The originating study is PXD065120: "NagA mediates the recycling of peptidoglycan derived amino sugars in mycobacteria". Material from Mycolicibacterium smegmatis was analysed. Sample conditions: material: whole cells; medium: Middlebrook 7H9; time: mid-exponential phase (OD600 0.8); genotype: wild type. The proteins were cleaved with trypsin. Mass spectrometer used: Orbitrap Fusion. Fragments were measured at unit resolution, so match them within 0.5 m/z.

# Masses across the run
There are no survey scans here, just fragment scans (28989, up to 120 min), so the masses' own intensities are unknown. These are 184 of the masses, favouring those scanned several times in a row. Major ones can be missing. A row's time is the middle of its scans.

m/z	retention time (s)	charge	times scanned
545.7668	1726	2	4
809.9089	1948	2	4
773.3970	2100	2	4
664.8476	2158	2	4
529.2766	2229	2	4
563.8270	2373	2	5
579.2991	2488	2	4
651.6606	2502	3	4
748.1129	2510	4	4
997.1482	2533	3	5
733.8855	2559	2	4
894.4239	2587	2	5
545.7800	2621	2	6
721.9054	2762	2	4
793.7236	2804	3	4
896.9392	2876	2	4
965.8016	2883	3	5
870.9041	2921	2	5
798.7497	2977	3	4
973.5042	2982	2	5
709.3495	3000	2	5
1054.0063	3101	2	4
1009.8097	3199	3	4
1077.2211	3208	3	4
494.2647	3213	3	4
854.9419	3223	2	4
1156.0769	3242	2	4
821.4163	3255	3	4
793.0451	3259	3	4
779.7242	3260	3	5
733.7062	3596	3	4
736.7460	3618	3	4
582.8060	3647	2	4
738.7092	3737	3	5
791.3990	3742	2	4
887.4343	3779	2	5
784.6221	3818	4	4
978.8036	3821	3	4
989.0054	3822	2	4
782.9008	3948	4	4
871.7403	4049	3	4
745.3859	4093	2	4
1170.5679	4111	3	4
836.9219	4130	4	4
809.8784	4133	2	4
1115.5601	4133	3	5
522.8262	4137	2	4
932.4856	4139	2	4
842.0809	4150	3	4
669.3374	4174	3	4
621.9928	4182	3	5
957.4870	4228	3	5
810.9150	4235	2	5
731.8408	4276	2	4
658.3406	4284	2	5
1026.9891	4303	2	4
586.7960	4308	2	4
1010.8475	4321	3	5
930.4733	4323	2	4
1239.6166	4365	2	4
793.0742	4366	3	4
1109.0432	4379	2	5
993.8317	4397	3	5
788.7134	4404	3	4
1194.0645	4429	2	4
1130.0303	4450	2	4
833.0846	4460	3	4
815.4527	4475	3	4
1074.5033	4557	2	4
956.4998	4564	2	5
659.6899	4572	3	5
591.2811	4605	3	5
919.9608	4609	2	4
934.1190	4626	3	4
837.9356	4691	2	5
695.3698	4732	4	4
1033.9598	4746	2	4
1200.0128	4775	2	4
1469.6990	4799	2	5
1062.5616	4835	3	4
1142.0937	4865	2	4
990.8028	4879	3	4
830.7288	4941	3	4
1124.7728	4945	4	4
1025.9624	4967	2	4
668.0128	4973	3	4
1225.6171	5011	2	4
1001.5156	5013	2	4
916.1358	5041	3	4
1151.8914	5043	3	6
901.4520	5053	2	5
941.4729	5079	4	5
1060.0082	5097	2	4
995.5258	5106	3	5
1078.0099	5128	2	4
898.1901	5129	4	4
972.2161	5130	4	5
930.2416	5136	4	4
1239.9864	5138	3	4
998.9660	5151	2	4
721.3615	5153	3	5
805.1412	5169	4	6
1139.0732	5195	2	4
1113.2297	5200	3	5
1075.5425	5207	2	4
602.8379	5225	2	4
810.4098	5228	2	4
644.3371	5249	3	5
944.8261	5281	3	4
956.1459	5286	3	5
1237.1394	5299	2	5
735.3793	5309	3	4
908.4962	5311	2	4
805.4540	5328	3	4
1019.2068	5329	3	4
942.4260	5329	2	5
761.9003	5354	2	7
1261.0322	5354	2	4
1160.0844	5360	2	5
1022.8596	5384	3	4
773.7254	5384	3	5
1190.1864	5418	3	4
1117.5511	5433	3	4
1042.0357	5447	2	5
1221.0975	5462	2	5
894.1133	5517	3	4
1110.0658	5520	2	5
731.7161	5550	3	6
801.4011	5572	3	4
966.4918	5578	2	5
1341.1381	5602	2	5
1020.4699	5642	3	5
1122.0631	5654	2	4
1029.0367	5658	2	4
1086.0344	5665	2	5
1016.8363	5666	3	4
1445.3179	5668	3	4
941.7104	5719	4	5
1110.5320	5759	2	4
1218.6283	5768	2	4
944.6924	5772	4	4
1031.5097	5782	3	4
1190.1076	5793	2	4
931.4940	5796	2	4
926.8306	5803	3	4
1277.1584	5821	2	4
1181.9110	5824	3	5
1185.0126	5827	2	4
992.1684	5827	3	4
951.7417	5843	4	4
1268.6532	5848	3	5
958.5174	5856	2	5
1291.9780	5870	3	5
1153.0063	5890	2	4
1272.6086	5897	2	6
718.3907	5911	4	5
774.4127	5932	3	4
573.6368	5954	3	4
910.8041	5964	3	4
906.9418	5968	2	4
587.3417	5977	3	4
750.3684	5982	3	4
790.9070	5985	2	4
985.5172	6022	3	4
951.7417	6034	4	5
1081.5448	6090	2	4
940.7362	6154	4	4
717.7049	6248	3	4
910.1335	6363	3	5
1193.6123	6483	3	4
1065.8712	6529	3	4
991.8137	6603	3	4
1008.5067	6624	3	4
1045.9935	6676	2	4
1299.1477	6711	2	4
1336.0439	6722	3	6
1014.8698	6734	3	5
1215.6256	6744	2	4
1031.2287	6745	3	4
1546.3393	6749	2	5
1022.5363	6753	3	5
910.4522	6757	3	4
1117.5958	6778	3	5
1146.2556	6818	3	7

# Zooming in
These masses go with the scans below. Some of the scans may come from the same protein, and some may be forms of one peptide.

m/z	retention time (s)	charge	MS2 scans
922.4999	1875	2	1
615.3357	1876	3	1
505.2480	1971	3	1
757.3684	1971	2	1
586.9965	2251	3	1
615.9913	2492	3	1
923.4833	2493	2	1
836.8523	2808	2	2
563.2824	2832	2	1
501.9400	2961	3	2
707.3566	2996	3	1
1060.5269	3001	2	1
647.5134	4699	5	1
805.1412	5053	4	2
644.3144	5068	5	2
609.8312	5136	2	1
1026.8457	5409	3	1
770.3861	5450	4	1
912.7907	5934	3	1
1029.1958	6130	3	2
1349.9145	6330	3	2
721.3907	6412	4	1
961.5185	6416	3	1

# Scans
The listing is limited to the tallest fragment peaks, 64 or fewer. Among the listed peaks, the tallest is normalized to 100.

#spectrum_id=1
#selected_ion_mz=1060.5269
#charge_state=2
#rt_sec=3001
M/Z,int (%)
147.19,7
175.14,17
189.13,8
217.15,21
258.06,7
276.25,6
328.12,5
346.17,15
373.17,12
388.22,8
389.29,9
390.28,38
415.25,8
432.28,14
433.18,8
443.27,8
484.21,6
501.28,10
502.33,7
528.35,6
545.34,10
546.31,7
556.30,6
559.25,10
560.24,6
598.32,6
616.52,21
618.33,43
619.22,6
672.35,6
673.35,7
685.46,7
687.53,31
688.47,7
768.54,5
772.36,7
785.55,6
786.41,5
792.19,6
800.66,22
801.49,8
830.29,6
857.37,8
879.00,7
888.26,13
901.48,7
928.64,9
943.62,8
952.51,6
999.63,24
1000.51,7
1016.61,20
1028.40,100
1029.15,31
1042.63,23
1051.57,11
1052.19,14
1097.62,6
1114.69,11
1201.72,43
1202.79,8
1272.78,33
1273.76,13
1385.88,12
Putative peptide: SEESSGGTLASDAQLAALREK
Confidence: confident, 99%
Lower-ranked matches: none
Matched peaks:
y1	147.19
a2	189.13
b2	217.15
y2	276.25
b3-H2O	328.12
b3	346.17
b4-H2O or y3-NH3	415.25
y3	432.28
b4	433.18
y4-NH3	528.35
y4	545.34
b6-H2O	559.25
y5	616.52
y6	687.53
y6 13C	688.47
y7	800.66
y7 13C	801.49
b9-H2O	830.29
y18-H2O++	879.00
y18++	888.26
b10-H2O	901.48
y8	928.64
y19-H2O++	943.62
y19++	952.51
y9	999.63
y9 13C	1000.51
precursor-H2O++	1051.57
y10-NH3	1097.62
y10	1114.69
y11	1201.72
y11 13C	1202.79
y12	1272.78
y12 13C	1273.76
y13	1385.88

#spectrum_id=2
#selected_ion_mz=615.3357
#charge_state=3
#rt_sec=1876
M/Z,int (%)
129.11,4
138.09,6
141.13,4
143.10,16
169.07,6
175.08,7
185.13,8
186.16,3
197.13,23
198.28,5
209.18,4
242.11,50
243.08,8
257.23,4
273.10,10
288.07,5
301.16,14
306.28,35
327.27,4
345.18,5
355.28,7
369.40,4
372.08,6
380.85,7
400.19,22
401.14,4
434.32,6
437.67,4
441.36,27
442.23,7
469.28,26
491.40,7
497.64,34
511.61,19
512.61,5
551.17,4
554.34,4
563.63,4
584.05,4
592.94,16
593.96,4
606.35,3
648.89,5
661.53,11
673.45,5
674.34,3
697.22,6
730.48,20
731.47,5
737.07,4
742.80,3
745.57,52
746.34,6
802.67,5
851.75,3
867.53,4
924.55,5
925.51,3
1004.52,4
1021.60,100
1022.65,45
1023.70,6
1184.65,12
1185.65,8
Putative peptide: AAVIPAHYPGHGGATVVAR
Confidence: confident, 99%
Lower-ranked matches: none
Matched peaks:
b2	143.10
y1	175.08
b3	242.11
y5++	273.10
y3	345.18
b4	355.28
y13+++	441.36
y15+++	497.64
y11++	511.61
y12++	592.94
y13++	661.53
y7	673.45
y7 13C	674.34
y8	730.48
y8 13C	731.47
y15++	745.57
y17++	851.75
y9	867.53
y10	924.55
y10 13C	925.51
y11-NH3	1004.52
y11	1021.60
y11 13C	1022.65
y12	1184.65
y12 13C	1185.65

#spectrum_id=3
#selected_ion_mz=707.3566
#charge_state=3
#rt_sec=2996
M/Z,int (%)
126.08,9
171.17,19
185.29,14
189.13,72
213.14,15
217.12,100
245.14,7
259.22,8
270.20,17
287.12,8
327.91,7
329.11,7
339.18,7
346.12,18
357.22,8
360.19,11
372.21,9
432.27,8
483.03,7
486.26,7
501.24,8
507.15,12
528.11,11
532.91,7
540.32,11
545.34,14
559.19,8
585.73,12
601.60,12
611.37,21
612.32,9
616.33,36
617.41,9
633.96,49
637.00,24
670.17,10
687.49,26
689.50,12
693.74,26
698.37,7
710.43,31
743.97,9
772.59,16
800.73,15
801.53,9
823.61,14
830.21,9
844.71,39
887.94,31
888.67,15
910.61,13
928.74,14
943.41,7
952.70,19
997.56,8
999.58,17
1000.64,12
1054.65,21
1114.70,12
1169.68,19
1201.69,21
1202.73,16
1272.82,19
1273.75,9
Same neutral mass as scan 1, in a different charge state and at about the same time. Shared peaks include scan 1's y6, y8, y9, y10, y11, y12, y18++ and y19++.
Putative peptide: SEESSGGTLASDAQLAALREK
Confidence: confident, 99%
Lower-ranked matches: none
Matched peaks:
a2	189.13
b2	217.12
b3	346.12
y3	432.27
y4	545.34
b6-H2O	559.19
y11++	601.60
y5	616.33
y5 13C	617.41
y12++	637.00
y6	687.49
y13++	693.74
y14++ or b16-H2O++	743.97
y15++	772.59
y17++	844.71
y18++	887.94
y8-H2O	910.61
y8	928.74
y19-H2O++	943.41
y19++	952.70
y9	999.58
y9 13C	1000.64
y10	1114.70
y11	1201.69
y11 13C	1202.73
y12	1272.82
y12 13C	1273.75

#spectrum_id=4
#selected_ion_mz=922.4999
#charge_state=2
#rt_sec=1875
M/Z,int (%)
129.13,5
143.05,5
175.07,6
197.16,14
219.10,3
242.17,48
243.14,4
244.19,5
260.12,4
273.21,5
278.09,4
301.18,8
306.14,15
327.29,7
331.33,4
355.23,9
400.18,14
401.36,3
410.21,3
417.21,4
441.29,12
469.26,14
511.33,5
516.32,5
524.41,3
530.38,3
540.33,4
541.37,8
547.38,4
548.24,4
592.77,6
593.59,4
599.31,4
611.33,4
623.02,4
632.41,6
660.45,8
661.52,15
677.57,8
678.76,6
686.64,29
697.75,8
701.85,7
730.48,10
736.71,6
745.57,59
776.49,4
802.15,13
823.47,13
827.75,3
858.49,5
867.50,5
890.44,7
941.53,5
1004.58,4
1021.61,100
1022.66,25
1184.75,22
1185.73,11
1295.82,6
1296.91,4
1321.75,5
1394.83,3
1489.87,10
The same neutral mass as scan 2, at another charge and at about the same time. Shared peaks include scan 2's y8, y9, y11, y11++, y12, y12++, y13++ and y15++.
Putative peptide: AAVIPAHYPGHGGATVVAR
Confidence: confident, 99%
Lower-ranked matches: none
Matched peaks:
b2	143.05
y1	175.07
b3	242.17
b4	355.23
y11++	511.33
y12++	592.77
y6-NH3	599.31
a7	632.41
b7	660.45
y13++	661.52
y8	730.48
y15++	745.57
y16++	802.15
b8	823.47
y9	867.50
y11-NH3	1004.58
y11	1021.61
y11 13C	1022.66
y12	1184.75
y12 13C	1185.73
y13	1321.75
y15	1489.87

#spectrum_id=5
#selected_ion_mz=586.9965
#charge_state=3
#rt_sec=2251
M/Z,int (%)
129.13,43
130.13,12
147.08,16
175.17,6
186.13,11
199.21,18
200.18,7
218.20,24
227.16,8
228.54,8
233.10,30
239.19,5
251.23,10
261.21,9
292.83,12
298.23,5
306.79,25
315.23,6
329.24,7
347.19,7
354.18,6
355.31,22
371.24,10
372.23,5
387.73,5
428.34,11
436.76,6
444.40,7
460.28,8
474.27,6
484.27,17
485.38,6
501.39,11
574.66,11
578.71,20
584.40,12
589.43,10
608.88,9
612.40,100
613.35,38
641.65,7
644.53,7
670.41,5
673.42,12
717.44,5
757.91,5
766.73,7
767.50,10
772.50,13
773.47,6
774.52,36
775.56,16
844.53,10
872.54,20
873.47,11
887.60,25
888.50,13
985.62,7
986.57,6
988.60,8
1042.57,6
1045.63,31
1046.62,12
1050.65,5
Putative peptide: VRDLQPYIGKEIEAK
Confidence: confident, 99%
Lower-ranked matches: none
Matched peaks:
y1	147.08
b3++	186.13
y2	218.20
b2-NH3	239.19
b5++	306.79
y3-H2O	329.24
y3	347.19
b3-NH3	354.18
b6++	355.31
b3	371.24
y7++	387.73
b7++	436.76
y8++	444.40
y4	460.28
b4 or b8-H2O++	484.27
y10++	574.66
a5	584.40
y5	589.43
b5	612.40
b5 13C	613.35
y6	717.44
y7	774.52
y7 13C	775.56
b7	872.54
b7 13C	873.47
y8	887.60
y8 13C	888.50
b8	985.62
b8 13C	986.57
b9	1042.57
y9	1050.65

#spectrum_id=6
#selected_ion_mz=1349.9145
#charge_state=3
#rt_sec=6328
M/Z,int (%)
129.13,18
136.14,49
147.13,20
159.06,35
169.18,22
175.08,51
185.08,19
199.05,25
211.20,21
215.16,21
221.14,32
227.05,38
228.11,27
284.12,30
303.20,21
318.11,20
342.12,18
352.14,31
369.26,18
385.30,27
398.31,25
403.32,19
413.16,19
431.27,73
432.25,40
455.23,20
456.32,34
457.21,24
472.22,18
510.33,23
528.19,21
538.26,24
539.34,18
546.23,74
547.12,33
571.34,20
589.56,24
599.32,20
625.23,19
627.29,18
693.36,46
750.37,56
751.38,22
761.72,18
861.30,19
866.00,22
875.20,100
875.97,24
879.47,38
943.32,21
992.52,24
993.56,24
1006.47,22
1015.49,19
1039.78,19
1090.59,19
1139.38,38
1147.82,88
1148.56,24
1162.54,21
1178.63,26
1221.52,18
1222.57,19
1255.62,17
Putative peptide: YGMADSYDEQGNYIFPEGFDPETNEWLEGFDKQR
Confidence: confident, 99%
Lower-ranked matches: none
Matched peaks:
imm Y	136.14
imm W	159.06
y1	175.08
b2	221.14
y2	303.20
b3	352.14
y3	431.27
b5	538.26
y4	546.23
y4 13C	547.12
b6	625.23
y5	693.36
y6	750.37
y6 13C	751.38
y14++	875.20
y7	879.47
y8	992.52
y19++	1147.82
y9	1178.63
y20++	1221.52

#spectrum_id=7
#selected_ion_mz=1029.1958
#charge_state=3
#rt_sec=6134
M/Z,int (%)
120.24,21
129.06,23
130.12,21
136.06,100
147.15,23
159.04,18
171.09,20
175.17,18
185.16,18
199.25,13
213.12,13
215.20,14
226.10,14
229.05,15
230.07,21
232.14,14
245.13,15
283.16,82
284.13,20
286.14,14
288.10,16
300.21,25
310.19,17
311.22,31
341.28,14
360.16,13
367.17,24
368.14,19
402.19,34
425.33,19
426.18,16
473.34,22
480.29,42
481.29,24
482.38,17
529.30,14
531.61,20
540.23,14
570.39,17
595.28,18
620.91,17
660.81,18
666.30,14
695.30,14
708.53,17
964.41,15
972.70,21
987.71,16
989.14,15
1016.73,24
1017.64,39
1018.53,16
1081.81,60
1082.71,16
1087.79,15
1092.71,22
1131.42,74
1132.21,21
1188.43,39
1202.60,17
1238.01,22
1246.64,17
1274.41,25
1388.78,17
Putative peptide: YFNDGDIVEGTIVKVDRDEVLLDIGYK
Confidence: confident, 99%
Lower-ranked matches: none
Matched peaks:
imm F	120.24
y1-H2O	129.06
imm Y	136.06
y1	147.15
a2	283.16
y2	310.19
b2	311.22
y3	367.17
b3	425.33
y4	480.29
b4	540.23
y5	595.28
b6-NH3	695.30
y6	708.53
y19++	1081.81
y20++	1131.42
b22++	1246.64

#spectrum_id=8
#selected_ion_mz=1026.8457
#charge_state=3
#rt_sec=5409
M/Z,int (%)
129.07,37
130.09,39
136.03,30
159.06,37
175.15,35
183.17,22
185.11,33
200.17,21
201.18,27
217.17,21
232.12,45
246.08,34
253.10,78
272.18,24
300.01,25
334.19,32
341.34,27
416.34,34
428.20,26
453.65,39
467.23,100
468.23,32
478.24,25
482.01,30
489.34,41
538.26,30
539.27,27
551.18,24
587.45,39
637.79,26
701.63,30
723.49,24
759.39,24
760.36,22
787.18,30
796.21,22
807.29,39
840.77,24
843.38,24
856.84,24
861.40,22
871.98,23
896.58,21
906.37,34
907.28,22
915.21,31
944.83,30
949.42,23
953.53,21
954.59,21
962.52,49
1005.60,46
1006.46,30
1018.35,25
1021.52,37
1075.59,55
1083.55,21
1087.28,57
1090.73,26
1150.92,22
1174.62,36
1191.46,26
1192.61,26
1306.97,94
Putative peptide: HDVDPNEVVSVGDEVEALVLTKEDKEGR
Confidence: confident, 99%
Lower-ranked matches: none
Matched peaks:
y1	175.15
y2	232.12
b2	253.10
b3-H2O	334.19
b8++	453.65
b4	467.23
b4 13C	468.23
y8++	482.01
y4	489.34
y9++	538.26
b15++	796.21
b7	807.29
y7-H2O	843.38
b17++	896.58
b8	906.37
b8 13C	907.28
y17++	944.83
y8	962.52
b9	1005.60
b9 13C	1006.46
y9	1075.59
y20++	1087.28
y10	1174.62
b11	1191.46
y24++	1306.97

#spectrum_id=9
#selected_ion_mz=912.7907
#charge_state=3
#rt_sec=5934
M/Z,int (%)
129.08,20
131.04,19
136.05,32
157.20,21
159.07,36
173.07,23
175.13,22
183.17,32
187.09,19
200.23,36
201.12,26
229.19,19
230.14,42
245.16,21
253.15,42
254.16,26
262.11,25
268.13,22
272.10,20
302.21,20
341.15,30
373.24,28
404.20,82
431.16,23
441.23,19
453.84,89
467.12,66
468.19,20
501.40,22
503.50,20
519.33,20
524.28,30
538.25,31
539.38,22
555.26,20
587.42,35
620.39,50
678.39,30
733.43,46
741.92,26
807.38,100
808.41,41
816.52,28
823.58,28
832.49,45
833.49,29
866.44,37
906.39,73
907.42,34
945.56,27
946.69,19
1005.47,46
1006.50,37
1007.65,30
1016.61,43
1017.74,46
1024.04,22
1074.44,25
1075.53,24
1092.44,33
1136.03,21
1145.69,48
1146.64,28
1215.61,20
Compared with scan 8, the neutral mass is about 342.16 Da lighter. Shared peaks include that scan's b2, b4, b7, b8, b8++ and b9. Shifted by that mass, divided by the ion's charge: scan 8's y8 to 620.39 (y5 here), y9 to 733.43 (y6 here), y10 to 832.49 (y7 here), y24++ to 1136.03 (y21++ here).
Putative peptide: HDVDPNEVVSVGDEVEALVLTKEDK
Confidence: confident, 99%
Lower-ranked matches: none
Matched peaks:
y1-H2O	129.08
y2-NH3	245.16
b2	253.15
y2	262.11
y3-H2O	373.24
b7++	404.20
b8++	453.84
b4	467.12
b4 13C	468.19
b9++	503.50
y4	519.33
y5	620.39
b6 or y12-H2O++	678.39
y6	733.43
b7	807.38
b7 13C	808.41
y7	832.49
y7 13C	833.49
y16++	866.44
b8	906.39
b8 13C	907.42
y8	945.56
y8 13C	946.69
b9	1005.47
b9 13C	1006.50
y9	1016.61
b10-H2O	1074.44
b10	1092.44
y21++	1136.03
y10	1145.69
y10 13C	1146.64

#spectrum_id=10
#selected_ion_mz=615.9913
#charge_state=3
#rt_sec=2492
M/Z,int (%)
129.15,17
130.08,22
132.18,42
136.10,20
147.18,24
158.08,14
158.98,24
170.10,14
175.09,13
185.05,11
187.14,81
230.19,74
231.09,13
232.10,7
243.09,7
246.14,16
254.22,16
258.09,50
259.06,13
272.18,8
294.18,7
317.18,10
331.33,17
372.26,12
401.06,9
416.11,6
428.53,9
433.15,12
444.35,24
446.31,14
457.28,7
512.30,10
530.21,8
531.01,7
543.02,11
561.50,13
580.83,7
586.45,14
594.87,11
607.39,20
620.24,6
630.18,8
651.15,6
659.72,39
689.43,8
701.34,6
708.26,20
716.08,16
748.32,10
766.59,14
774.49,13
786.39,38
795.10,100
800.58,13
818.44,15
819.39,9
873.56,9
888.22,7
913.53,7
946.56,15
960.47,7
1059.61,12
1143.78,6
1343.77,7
Putative peptide: AWGTIEELKEKDEAVK
Confidence: confident, 99%
Lower-ranked matches: none
Matched peaks:
y1-H2O	129.15
y1-NH3	130.08
y1	147.18
b3++	158.08
a2	230.19
y2	246.14
b2	258.09
y3	317.18
b4	416.11
y4	446.31
y9++ or y14+++	530.21
y10++	594.87
y11++	659.72
y6	689.43
b12++	701.34
y12++	716.08
y13++	766.59
y14-H2O++ or y14-NH3++	786.39
y14++	795.10
y7	818.44
y7 13C	819.39
y15++	888.22
y8	946.56
y9	1059.61

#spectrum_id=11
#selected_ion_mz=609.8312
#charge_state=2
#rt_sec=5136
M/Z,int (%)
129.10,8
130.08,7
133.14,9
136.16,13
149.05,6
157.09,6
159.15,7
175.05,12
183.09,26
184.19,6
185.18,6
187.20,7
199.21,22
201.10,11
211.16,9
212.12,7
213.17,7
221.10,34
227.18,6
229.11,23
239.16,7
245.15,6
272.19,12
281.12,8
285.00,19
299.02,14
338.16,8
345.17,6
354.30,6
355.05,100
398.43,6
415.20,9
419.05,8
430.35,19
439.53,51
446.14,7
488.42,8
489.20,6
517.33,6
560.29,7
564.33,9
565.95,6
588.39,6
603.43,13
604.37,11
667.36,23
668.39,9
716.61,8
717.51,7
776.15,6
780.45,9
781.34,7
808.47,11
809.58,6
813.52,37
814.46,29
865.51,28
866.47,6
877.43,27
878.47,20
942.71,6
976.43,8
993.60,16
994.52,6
Putative peptide: LDLPLTM(ox)FPR
Confidence: confident, 99%
Lower-ranked matches: none
Matched peaks:
y1-H2O	157.09
y1	175.05
a2	201.10
b2-H2O	211.16
b2	229.11
y2	272.19
y7-H2O++	430.35
y7++	439.53
y5	667.36
y5 13C	668.39
y6	780.45
y7	877.43

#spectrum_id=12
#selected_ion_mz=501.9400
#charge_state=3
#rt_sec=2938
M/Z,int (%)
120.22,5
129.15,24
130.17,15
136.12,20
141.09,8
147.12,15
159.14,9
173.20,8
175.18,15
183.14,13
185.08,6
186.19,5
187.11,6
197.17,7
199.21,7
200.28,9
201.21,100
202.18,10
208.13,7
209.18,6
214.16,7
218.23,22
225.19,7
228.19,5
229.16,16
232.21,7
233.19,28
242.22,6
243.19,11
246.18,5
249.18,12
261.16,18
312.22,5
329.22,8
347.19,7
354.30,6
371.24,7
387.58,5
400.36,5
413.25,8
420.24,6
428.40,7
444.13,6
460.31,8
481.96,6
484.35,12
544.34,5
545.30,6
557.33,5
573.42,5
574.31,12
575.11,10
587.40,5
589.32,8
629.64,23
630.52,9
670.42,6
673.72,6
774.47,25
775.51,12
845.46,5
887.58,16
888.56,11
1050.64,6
Against scan 5, this peptide measures about 255.17 Da lighter. The peaks in common include that scan's y2, y3, y4, y5, y7, y8, y9 and y10++.
Putative peptide: DLQPYIGKEIEAK
Confidence: confident, 99%
Lower-ranked matches: none
Matched peaks:
y1-H2O	129.15
imm Y	136.12
y1	147.12
a2	201.21
y2	218.23
b2	229.16
y3	347.19
y4	460.31
y10++	574.31
y5	589.32
b12-H2O++	670.42
y7	774.47
y7 13C	775.51
y8	887.58
y8 13C	888.56
y9	1050.64

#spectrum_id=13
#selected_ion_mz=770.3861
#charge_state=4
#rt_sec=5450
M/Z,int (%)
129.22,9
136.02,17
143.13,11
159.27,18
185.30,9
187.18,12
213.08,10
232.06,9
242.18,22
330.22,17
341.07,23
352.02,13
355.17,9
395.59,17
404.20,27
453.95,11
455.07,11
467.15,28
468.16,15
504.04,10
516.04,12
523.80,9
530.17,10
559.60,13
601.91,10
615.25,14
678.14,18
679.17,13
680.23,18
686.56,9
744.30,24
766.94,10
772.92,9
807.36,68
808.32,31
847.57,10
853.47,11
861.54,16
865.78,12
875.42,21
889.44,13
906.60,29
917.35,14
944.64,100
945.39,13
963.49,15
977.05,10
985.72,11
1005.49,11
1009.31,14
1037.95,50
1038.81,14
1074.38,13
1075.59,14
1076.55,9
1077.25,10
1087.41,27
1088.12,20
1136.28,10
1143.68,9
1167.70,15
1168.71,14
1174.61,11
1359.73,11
The same neutral mass as scan 8, in a different charge state. Recurring here: that scan's b8, b8++, b9, y2, y9, y10, y17++ and y20++.
Putative peptide: HDVDPNEVVSVGDEVEALVLTKEDKEGR
Confidence: confident, 99%
Lower-ranked matches: none
Matched peaks:
y2	232.06
b3	352.02
b7++	404.20
b8++	453.95
b4	467.15
b6	678.14
b7	807.36
b7 13C	808.32
y7	861.54
b8-NH3	889.44
b8	906.60
y17++	944.64
y8-NH3	945.39
b9	1005.49
y19++	1037.95
y9	1075.59
y9 13C	1076.55
y20++	1087.41
y10	1174.61
b25++	1359.73

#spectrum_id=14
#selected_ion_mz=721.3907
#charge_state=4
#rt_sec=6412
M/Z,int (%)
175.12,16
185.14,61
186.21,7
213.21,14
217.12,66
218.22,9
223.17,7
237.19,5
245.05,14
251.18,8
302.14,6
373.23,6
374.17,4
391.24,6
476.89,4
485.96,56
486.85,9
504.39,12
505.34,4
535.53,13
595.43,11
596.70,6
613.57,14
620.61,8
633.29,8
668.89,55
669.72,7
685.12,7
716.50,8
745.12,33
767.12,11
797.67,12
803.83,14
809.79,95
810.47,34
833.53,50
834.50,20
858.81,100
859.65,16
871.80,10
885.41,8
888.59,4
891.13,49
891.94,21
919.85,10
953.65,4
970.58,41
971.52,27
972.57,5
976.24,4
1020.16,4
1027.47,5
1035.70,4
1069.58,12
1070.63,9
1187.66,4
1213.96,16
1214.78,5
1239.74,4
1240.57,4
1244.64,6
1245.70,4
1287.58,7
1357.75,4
Putative peptide: LVPFGAFVRVEEGIEGLVHISELSER
Confidence: confident, 99%
Lower-ranked matches: none
Matched peaks:
y1	175.12
a2	185.14
b2	213.21
y3-H2O	373.23
y3	391.24
y8++	485.96
y4	504.39
y4 13C	505.34
y9++	535.53
y11++	620.61
y5	633.29
y20+++	767.12
y22-H2O+++ or y22-NH3+++	803.83
y22+++	809.79
y7	833.53
y23+++	858.81
y24+++	891.13
y8	970.58
y8 13C	971.52
y9	1069.58
y9 13C	1070.63
y22++	1213.96
y11	1239.74

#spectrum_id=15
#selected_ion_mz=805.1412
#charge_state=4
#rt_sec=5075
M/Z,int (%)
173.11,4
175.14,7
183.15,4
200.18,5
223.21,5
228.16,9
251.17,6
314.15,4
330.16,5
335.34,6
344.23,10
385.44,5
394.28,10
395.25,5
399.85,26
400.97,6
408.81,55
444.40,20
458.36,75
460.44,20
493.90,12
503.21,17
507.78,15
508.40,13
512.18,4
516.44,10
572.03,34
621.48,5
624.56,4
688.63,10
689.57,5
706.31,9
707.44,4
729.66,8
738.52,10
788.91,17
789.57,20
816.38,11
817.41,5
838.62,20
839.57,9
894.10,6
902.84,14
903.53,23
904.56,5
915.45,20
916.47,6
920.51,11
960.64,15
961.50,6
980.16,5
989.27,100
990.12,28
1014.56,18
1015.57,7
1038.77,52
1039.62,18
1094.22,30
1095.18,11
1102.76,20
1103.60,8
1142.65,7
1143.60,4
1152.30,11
Putative peptide: HIDHPSEVVQVGDEVTVEVLDVDMDRER
Confidence: confident, 99%
Lower-ranked matches: none
Matched peaks:
y1	175.14
a2	223.21
b2	251.17
b6++	344.23
b7++	408.81
b8++	458.36
y3	460.44
b4	503.21
b9++	507.78
b10++	572.03
b11++	621.48
y10++	624.56
y5	706.31
y12++	738.52
y13++	788.91
b7	816.38
b7 13C	817.41
y14++	838.62
y15-H2O++	894.10
y15++	902.84
b8	915.45
b8 13C	916.47
y7	920.51
y16++	960.64
y17-H2O++	980.16
y17++	989.27
b9	1014.56
b9 13C	1015.57
y18++	1038.77
y19++	1102.76
b10	1142.65
b10 13C	1143.60
y20++	1152.30

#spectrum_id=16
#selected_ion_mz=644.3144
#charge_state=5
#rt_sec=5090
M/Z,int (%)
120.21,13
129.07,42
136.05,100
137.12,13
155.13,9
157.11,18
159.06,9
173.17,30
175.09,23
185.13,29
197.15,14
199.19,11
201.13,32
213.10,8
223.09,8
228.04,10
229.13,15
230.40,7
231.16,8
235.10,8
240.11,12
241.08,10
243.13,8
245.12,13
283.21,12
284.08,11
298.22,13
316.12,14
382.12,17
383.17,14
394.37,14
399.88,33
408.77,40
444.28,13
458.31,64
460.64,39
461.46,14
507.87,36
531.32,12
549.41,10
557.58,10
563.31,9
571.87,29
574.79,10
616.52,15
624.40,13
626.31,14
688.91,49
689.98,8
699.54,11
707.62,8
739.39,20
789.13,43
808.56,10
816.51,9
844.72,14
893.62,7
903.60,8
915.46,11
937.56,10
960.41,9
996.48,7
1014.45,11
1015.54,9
The same neutral mass as scan 15, at another charge and at about the same time. Shared peaks include scan 15's b8++, b9, b9++, b10++, y1, y10++, y13++ and y16++.
Putative peptide: HIDHPSEVVQVGDEVTVEVLDVDMDRER
Confidence: confident, 99%
Lower-ranked matches: none
Matched peaks:
y1-H2O	157.11
y1	175.09
a2	223.09
b7++	408.77
b8++	458.31
y7++ or y3	460.64
b9++	507.87
b10++	571.87
y9++	574.79
y10++	624.40
y11++	688.91
b13++	707.62
y13++	789.13
b7	816.51
y22+++	844.72
b8	915.46
y16++	960.41
b9-H2O	996.48
b9	1014.45
b9 13C	1015.54

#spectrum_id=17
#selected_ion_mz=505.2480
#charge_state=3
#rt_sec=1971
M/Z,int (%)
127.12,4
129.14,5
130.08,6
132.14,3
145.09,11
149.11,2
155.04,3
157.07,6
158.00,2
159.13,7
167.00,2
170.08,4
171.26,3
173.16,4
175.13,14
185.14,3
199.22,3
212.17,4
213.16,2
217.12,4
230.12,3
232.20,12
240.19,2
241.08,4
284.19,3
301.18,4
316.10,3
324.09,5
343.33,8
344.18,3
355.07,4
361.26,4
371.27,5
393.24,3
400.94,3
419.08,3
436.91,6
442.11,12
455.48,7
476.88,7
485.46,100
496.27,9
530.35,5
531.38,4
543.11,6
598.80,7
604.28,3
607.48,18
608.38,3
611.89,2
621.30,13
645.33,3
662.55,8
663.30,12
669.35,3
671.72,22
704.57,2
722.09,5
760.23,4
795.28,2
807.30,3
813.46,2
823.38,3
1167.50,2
Putative peptide: ATQEDPWRHFAR
Confidence: confident, 99%
Lower-ranked matches: none
Matched peaks:
a2	145.09
b2-H2O	155.04
y1-H2O	157.07
imm W	159.13
b2	173.16
y1	175.13
b3-NH3	284.19
b3	301.18
y3	393.24
y6++	436.91
y10-H2O+++	442.11
y7++	485.46
y4	530.35
y9++	607.48
y5-NH3	669.35
y10++	671.72
y11++	722.09

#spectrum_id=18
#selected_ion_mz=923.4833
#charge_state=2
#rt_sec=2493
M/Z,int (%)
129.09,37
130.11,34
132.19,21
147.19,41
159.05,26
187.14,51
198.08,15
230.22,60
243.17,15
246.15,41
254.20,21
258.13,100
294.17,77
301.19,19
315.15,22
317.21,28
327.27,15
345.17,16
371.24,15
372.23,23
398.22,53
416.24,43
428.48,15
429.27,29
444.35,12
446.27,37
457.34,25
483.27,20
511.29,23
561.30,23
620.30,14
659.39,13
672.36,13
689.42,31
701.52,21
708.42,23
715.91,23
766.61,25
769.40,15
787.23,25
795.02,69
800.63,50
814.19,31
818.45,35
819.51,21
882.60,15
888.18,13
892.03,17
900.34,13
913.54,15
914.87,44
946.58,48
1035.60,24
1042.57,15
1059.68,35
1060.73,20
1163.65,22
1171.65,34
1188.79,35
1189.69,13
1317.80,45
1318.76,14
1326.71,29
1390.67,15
The same neutral mass as scan 10, in a different charge state and at about the same time. Recurring here: scan 10's y7, y8, y9, y11++, y12++, y13++, y14++ and y15++.
Putative peptide: AWGTIEELKEKDEAVK
Confidence: confident, 99%
Lower-ranked matches: none
Matched peaks:
y1-H2O	129.09
y1	147.19
imm W	159.05
a2	230.22
y2	246.15
b2	258.13
b3	315.15
y3	317.21
b4-H2O	398.22
b4	416.24
y4-NH3	429.27
y4	446.27
b5-H2O	511.29
y5	561.30
y11++	659.39
y6-NH3	672.36
y6	689.42
y12++	715.91
y13++	766.61
b7-H2O	769.40
y14++	795.02
y7	818.45
y7 13C	819.51
y15++	888.18
b8	900.34
precursor-H2O++	914.87
y8	946.58
y9-NH3	1042.57
y9	1059.68
y9 13C	1060.73
y10	1188.79
y10 13C	1189.69
y11	1317.80
y11 13C	1318.76

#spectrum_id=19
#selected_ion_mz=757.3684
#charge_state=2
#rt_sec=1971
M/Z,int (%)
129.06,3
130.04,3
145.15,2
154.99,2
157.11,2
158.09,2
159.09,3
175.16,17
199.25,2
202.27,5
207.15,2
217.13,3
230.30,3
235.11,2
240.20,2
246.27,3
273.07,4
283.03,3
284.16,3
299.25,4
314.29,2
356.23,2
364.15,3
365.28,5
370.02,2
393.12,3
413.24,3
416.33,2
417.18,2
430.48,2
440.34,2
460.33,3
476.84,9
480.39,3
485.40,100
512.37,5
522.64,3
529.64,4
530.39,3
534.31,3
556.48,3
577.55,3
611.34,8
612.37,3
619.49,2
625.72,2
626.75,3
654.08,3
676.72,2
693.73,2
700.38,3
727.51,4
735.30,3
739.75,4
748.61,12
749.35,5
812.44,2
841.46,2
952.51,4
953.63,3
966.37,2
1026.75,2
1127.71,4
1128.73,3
Same neutral mass as scan 17, in a different charge state and at about the same time. The peaks in common include that scan's y1, y3 and y7++.
Putative peptide: ATQEDPWRHFAR
Confidence: confident, 99%
Lower-ranked matches: none
Matched peaks:
a2	145.15
b2-H2O	154.99
y1-H2O	157.11
imm W	159.09
y1	175.16
y2	246.27
b3-H2O	283.03
y3	393.12
b4-NH3	413.24
y7++	485.40
y4-H2O	512.37
precursor-H2O++	748.61
y7-NH3	952.51
y7-NH3 13C	953.63

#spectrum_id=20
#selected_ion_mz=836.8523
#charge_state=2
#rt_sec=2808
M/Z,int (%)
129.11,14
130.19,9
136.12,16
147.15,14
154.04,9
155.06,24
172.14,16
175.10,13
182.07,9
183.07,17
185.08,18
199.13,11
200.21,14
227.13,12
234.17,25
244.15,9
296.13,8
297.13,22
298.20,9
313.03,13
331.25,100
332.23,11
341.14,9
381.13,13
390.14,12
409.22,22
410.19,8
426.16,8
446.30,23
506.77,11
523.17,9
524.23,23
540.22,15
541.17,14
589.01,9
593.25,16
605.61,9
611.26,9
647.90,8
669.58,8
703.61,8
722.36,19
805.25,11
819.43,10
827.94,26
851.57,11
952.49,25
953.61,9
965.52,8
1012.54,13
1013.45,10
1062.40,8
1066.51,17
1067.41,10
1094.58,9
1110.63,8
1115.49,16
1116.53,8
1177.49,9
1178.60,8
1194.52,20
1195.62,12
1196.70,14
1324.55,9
Putative peptide: QANEDYTEEFDPSK
Confidence: confident, 99%
Lower-ranked matches: none
Matched peaks:
y1-H2O	129.11
imm Y	136.12
y1	147.15
a2	172.14
b2-H2O	182.07
b2-NH3	183.07
b2	200.21
y2	234.17
b3-H2O	296.13
b3-NH3	297.13
y3	331.25
b4-NH3	426.16
y4	446.30
b5-H2O	540.22
y5	593.25
y6	722.36
b7-NH3	805.25
precursor-H2O++	827.94
y8	952.49
y8 13C	953.61
b9-H2O	1062.40
y9	1115.49
y9 13C	1116.53
b11-H2O	1324.55

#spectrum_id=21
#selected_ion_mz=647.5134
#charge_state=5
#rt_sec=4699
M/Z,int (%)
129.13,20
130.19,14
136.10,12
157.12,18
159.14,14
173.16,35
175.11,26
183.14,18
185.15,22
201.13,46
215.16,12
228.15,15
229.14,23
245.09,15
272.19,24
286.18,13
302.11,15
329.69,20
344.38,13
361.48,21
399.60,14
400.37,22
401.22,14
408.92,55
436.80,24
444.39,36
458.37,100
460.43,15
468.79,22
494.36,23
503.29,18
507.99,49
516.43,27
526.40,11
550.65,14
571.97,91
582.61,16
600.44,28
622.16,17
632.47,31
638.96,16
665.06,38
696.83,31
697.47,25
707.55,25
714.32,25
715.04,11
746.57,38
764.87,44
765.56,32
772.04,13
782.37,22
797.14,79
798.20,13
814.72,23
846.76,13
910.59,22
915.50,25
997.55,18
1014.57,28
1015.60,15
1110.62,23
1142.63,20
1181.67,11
Relative to scan 15, this peptide measures about 15.99 Da heavier. The peaks in common include that scan's b8, b8++, b9, b9++, b10, b10++, y1 and y3. Moved by the same mass, divided by the ion's charge: scan 15's y10++ to 632.47, y12++ to 746.57, y13++ to 797.14, y14++ to 846.76, y19++ to 1110.62.
Putative peptide: HIDHPSEVVQVGDEVTVEVLDVDM(ox)DRER
Confidence: confident, 99%
Lower-ranked matches: none
Matched peaks:
y1-H2O	157.12
y1	175.11
y2-H2O	286.18
b6++	344.38
b7++	408.92
b8++	458.37
y3	460.43
y7++	468.79
b4	503.29
b9++	507.99
y8++	526.40
b10++	571.97
b5	600.44
y10++	632.47
y17+++	665.06
y11++	696.83
b13++	707.55
y12++	746.57
b14++	772.04
y13++	797.14
y14++	846.76
b8	915.50
b9	1014.57
b9 13C	1015.60
y19++	1110.62
b10	1142.63

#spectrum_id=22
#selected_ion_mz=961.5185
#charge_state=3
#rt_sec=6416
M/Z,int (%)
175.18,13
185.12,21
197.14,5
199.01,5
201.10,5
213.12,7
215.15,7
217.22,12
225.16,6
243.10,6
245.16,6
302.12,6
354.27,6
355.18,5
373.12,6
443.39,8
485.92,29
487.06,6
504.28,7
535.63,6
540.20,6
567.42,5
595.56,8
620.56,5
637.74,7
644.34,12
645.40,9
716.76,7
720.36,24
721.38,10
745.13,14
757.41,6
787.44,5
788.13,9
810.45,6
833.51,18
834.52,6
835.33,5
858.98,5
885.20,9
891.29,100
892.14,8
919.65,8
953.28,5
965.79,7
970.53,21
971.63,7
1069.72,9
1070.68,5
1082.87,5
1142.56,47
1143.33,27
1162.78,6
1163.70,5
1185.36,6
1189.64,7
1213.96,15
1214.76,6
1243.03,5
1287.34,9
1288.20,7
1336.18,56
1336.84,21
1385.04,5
Same neutral mass as scan 14, at another charge and at about the same time. The peaks in common include that scan's y1, y4, y7, y8, y8++, y11++, y22++ and y24+++.
Putative peptide: LVPFGAFVRVEEGIEGLVHISELSER
Confidence: confident, 99%
Lower-ranked matches: none
Matched peaks:
y1	175.18
a2	185.12
b2	213.12
y8++	485.92
y4	504.28
b6-H2O	567.42
y11++	620.56
y6	720.36
y6 13C	721.38
b21-H2O+++ or b21-NH3+++	745.13
y7	833.51
y24-H2O+++ or y24-NH3+++	885.20
y24+++	891.29
y8	970.53
y8 13C	971.63
y9 or b10-NH3	1069.72
y21++	1185.36
y22++	1213.96
y23++	1287.34
y24++	1336.18

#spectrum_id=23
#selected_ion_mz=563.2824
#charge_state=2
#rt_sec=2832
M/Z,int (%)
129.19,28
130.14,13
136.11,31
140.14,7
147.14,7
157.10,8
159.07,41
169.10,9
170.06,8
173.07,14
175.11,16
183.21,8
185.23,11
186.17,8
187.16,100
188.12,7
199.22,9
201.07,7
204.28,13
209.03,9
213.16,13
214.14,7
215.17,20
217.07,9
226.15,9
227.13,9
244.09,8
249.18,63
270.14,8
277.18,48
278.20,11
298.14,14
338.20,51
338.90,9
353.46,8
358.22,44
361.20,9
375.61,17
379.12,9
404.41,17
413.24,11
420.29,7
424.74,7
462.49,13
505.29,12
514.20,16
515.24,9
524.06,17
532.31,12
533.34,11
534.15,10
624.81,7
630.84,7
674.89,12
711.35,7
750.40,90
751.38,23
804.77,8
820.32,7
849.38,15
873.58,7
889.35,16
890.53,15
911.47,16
Putative peptide: YLVPEADYR
Confidence: confident, 99%
Lower-ranked matches: none
Matched peaks:
y1-H2O	157.10
y1	175.11
a2	249.18
b2	277.18
y2	338.20
b3-H2O	358.22
y6	750.40
y6 13C	751.38
y7	849.38

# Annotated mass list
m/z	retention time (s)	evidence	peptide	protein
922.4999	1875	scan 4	AAVIPAHYPGHGGATVVAR	Beta-lactamase-like protein (I7GB43)
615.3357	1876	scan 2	AAVIPAHYPGHGGATVVAR	Beta-lactamase-like protein (I7GB43)
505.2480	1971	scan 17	ATQEDPWRHFAR	rpsA
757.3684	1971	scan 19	ATQEDPWRHFAR	rpsA
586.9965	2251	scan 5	VRDLQPYIGKEIEAK	rpsA
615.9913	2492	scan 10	AWGTIEELKEKDEAVK	rpsA
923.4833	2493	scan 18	AWGTIEELKEKDEAVK	rpsA
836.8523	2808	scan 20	QANEDYTEEFDPSK	rpsA
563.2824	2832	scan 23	YLVPEADYR	Beta-lactamase-like protein (I7GB43)
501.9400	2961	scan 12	DLQPYIGKEIEAK	rpsA
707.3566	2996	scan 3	SEESSGGTLASDAQLAALREK	rpsA
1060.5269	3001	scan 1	SEESSGGTLASDAQLAALREK	rpsA
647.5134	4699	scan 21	HIDHPSEVVQVGDEVTVEVLDVDM(ox)DRER	rpsA
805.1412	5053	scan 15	HIDHPSEVVQVGDEVTVEVLDVDMDRER	rpsA
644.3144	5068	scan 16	HIDHPSEVVQVGDEVTVEVLDVDMDRER	rpsA
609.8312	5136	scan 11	LDLPLTM(ox)FPR	Beta-lactamase-like protein (I7GB43)
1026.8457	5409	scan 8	HDVDPNEVVSVGDEVEALVLTKEDKEGR	rpsA
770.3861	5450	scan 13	HDVDPNEVVSVGDEVEALVLTKEDKEGR	rpsA
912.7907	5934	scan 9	HDVDPNEVVSVGDEVEALVLTKEDK	rpsA
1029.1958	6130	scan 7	YFNDGDIVEGTIVKVDRDEVLLDIGYK	rpsA
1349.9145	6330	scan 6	YGMADSYDEQGNYIFPEGFDPETNEWLEGFDKQR	rpsA
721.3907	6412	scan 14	LVPFGAFVRVEEGIEGLVHISELSER	rpsA
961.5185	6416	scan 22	LVPFGAFVRVEEGIEGLVHISELSER	rpsA

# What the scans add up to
- Scans 1, 3, 5, 6, 7, 8, 9, 10, 12, 13, 14, 15, 16, 17, 18, 19, 20, 21 and 22: 12 peptides of Small ribosomal subunit protein bS1 (rpsA, A0QYY6). These scans cover residues 32-58, 72-99, 112-127, 158-172, 244-271, 278-289, 304-329, 364-411 and 454-474 of its 479 residues.
- Scans 2, 4, 11 and 23: 3 peptides of Beta-lactamase-like protein (MSMEI_3296, I7GB43). These scans cover residues 20-29, 140-148 and 271-289 of its 304 residues.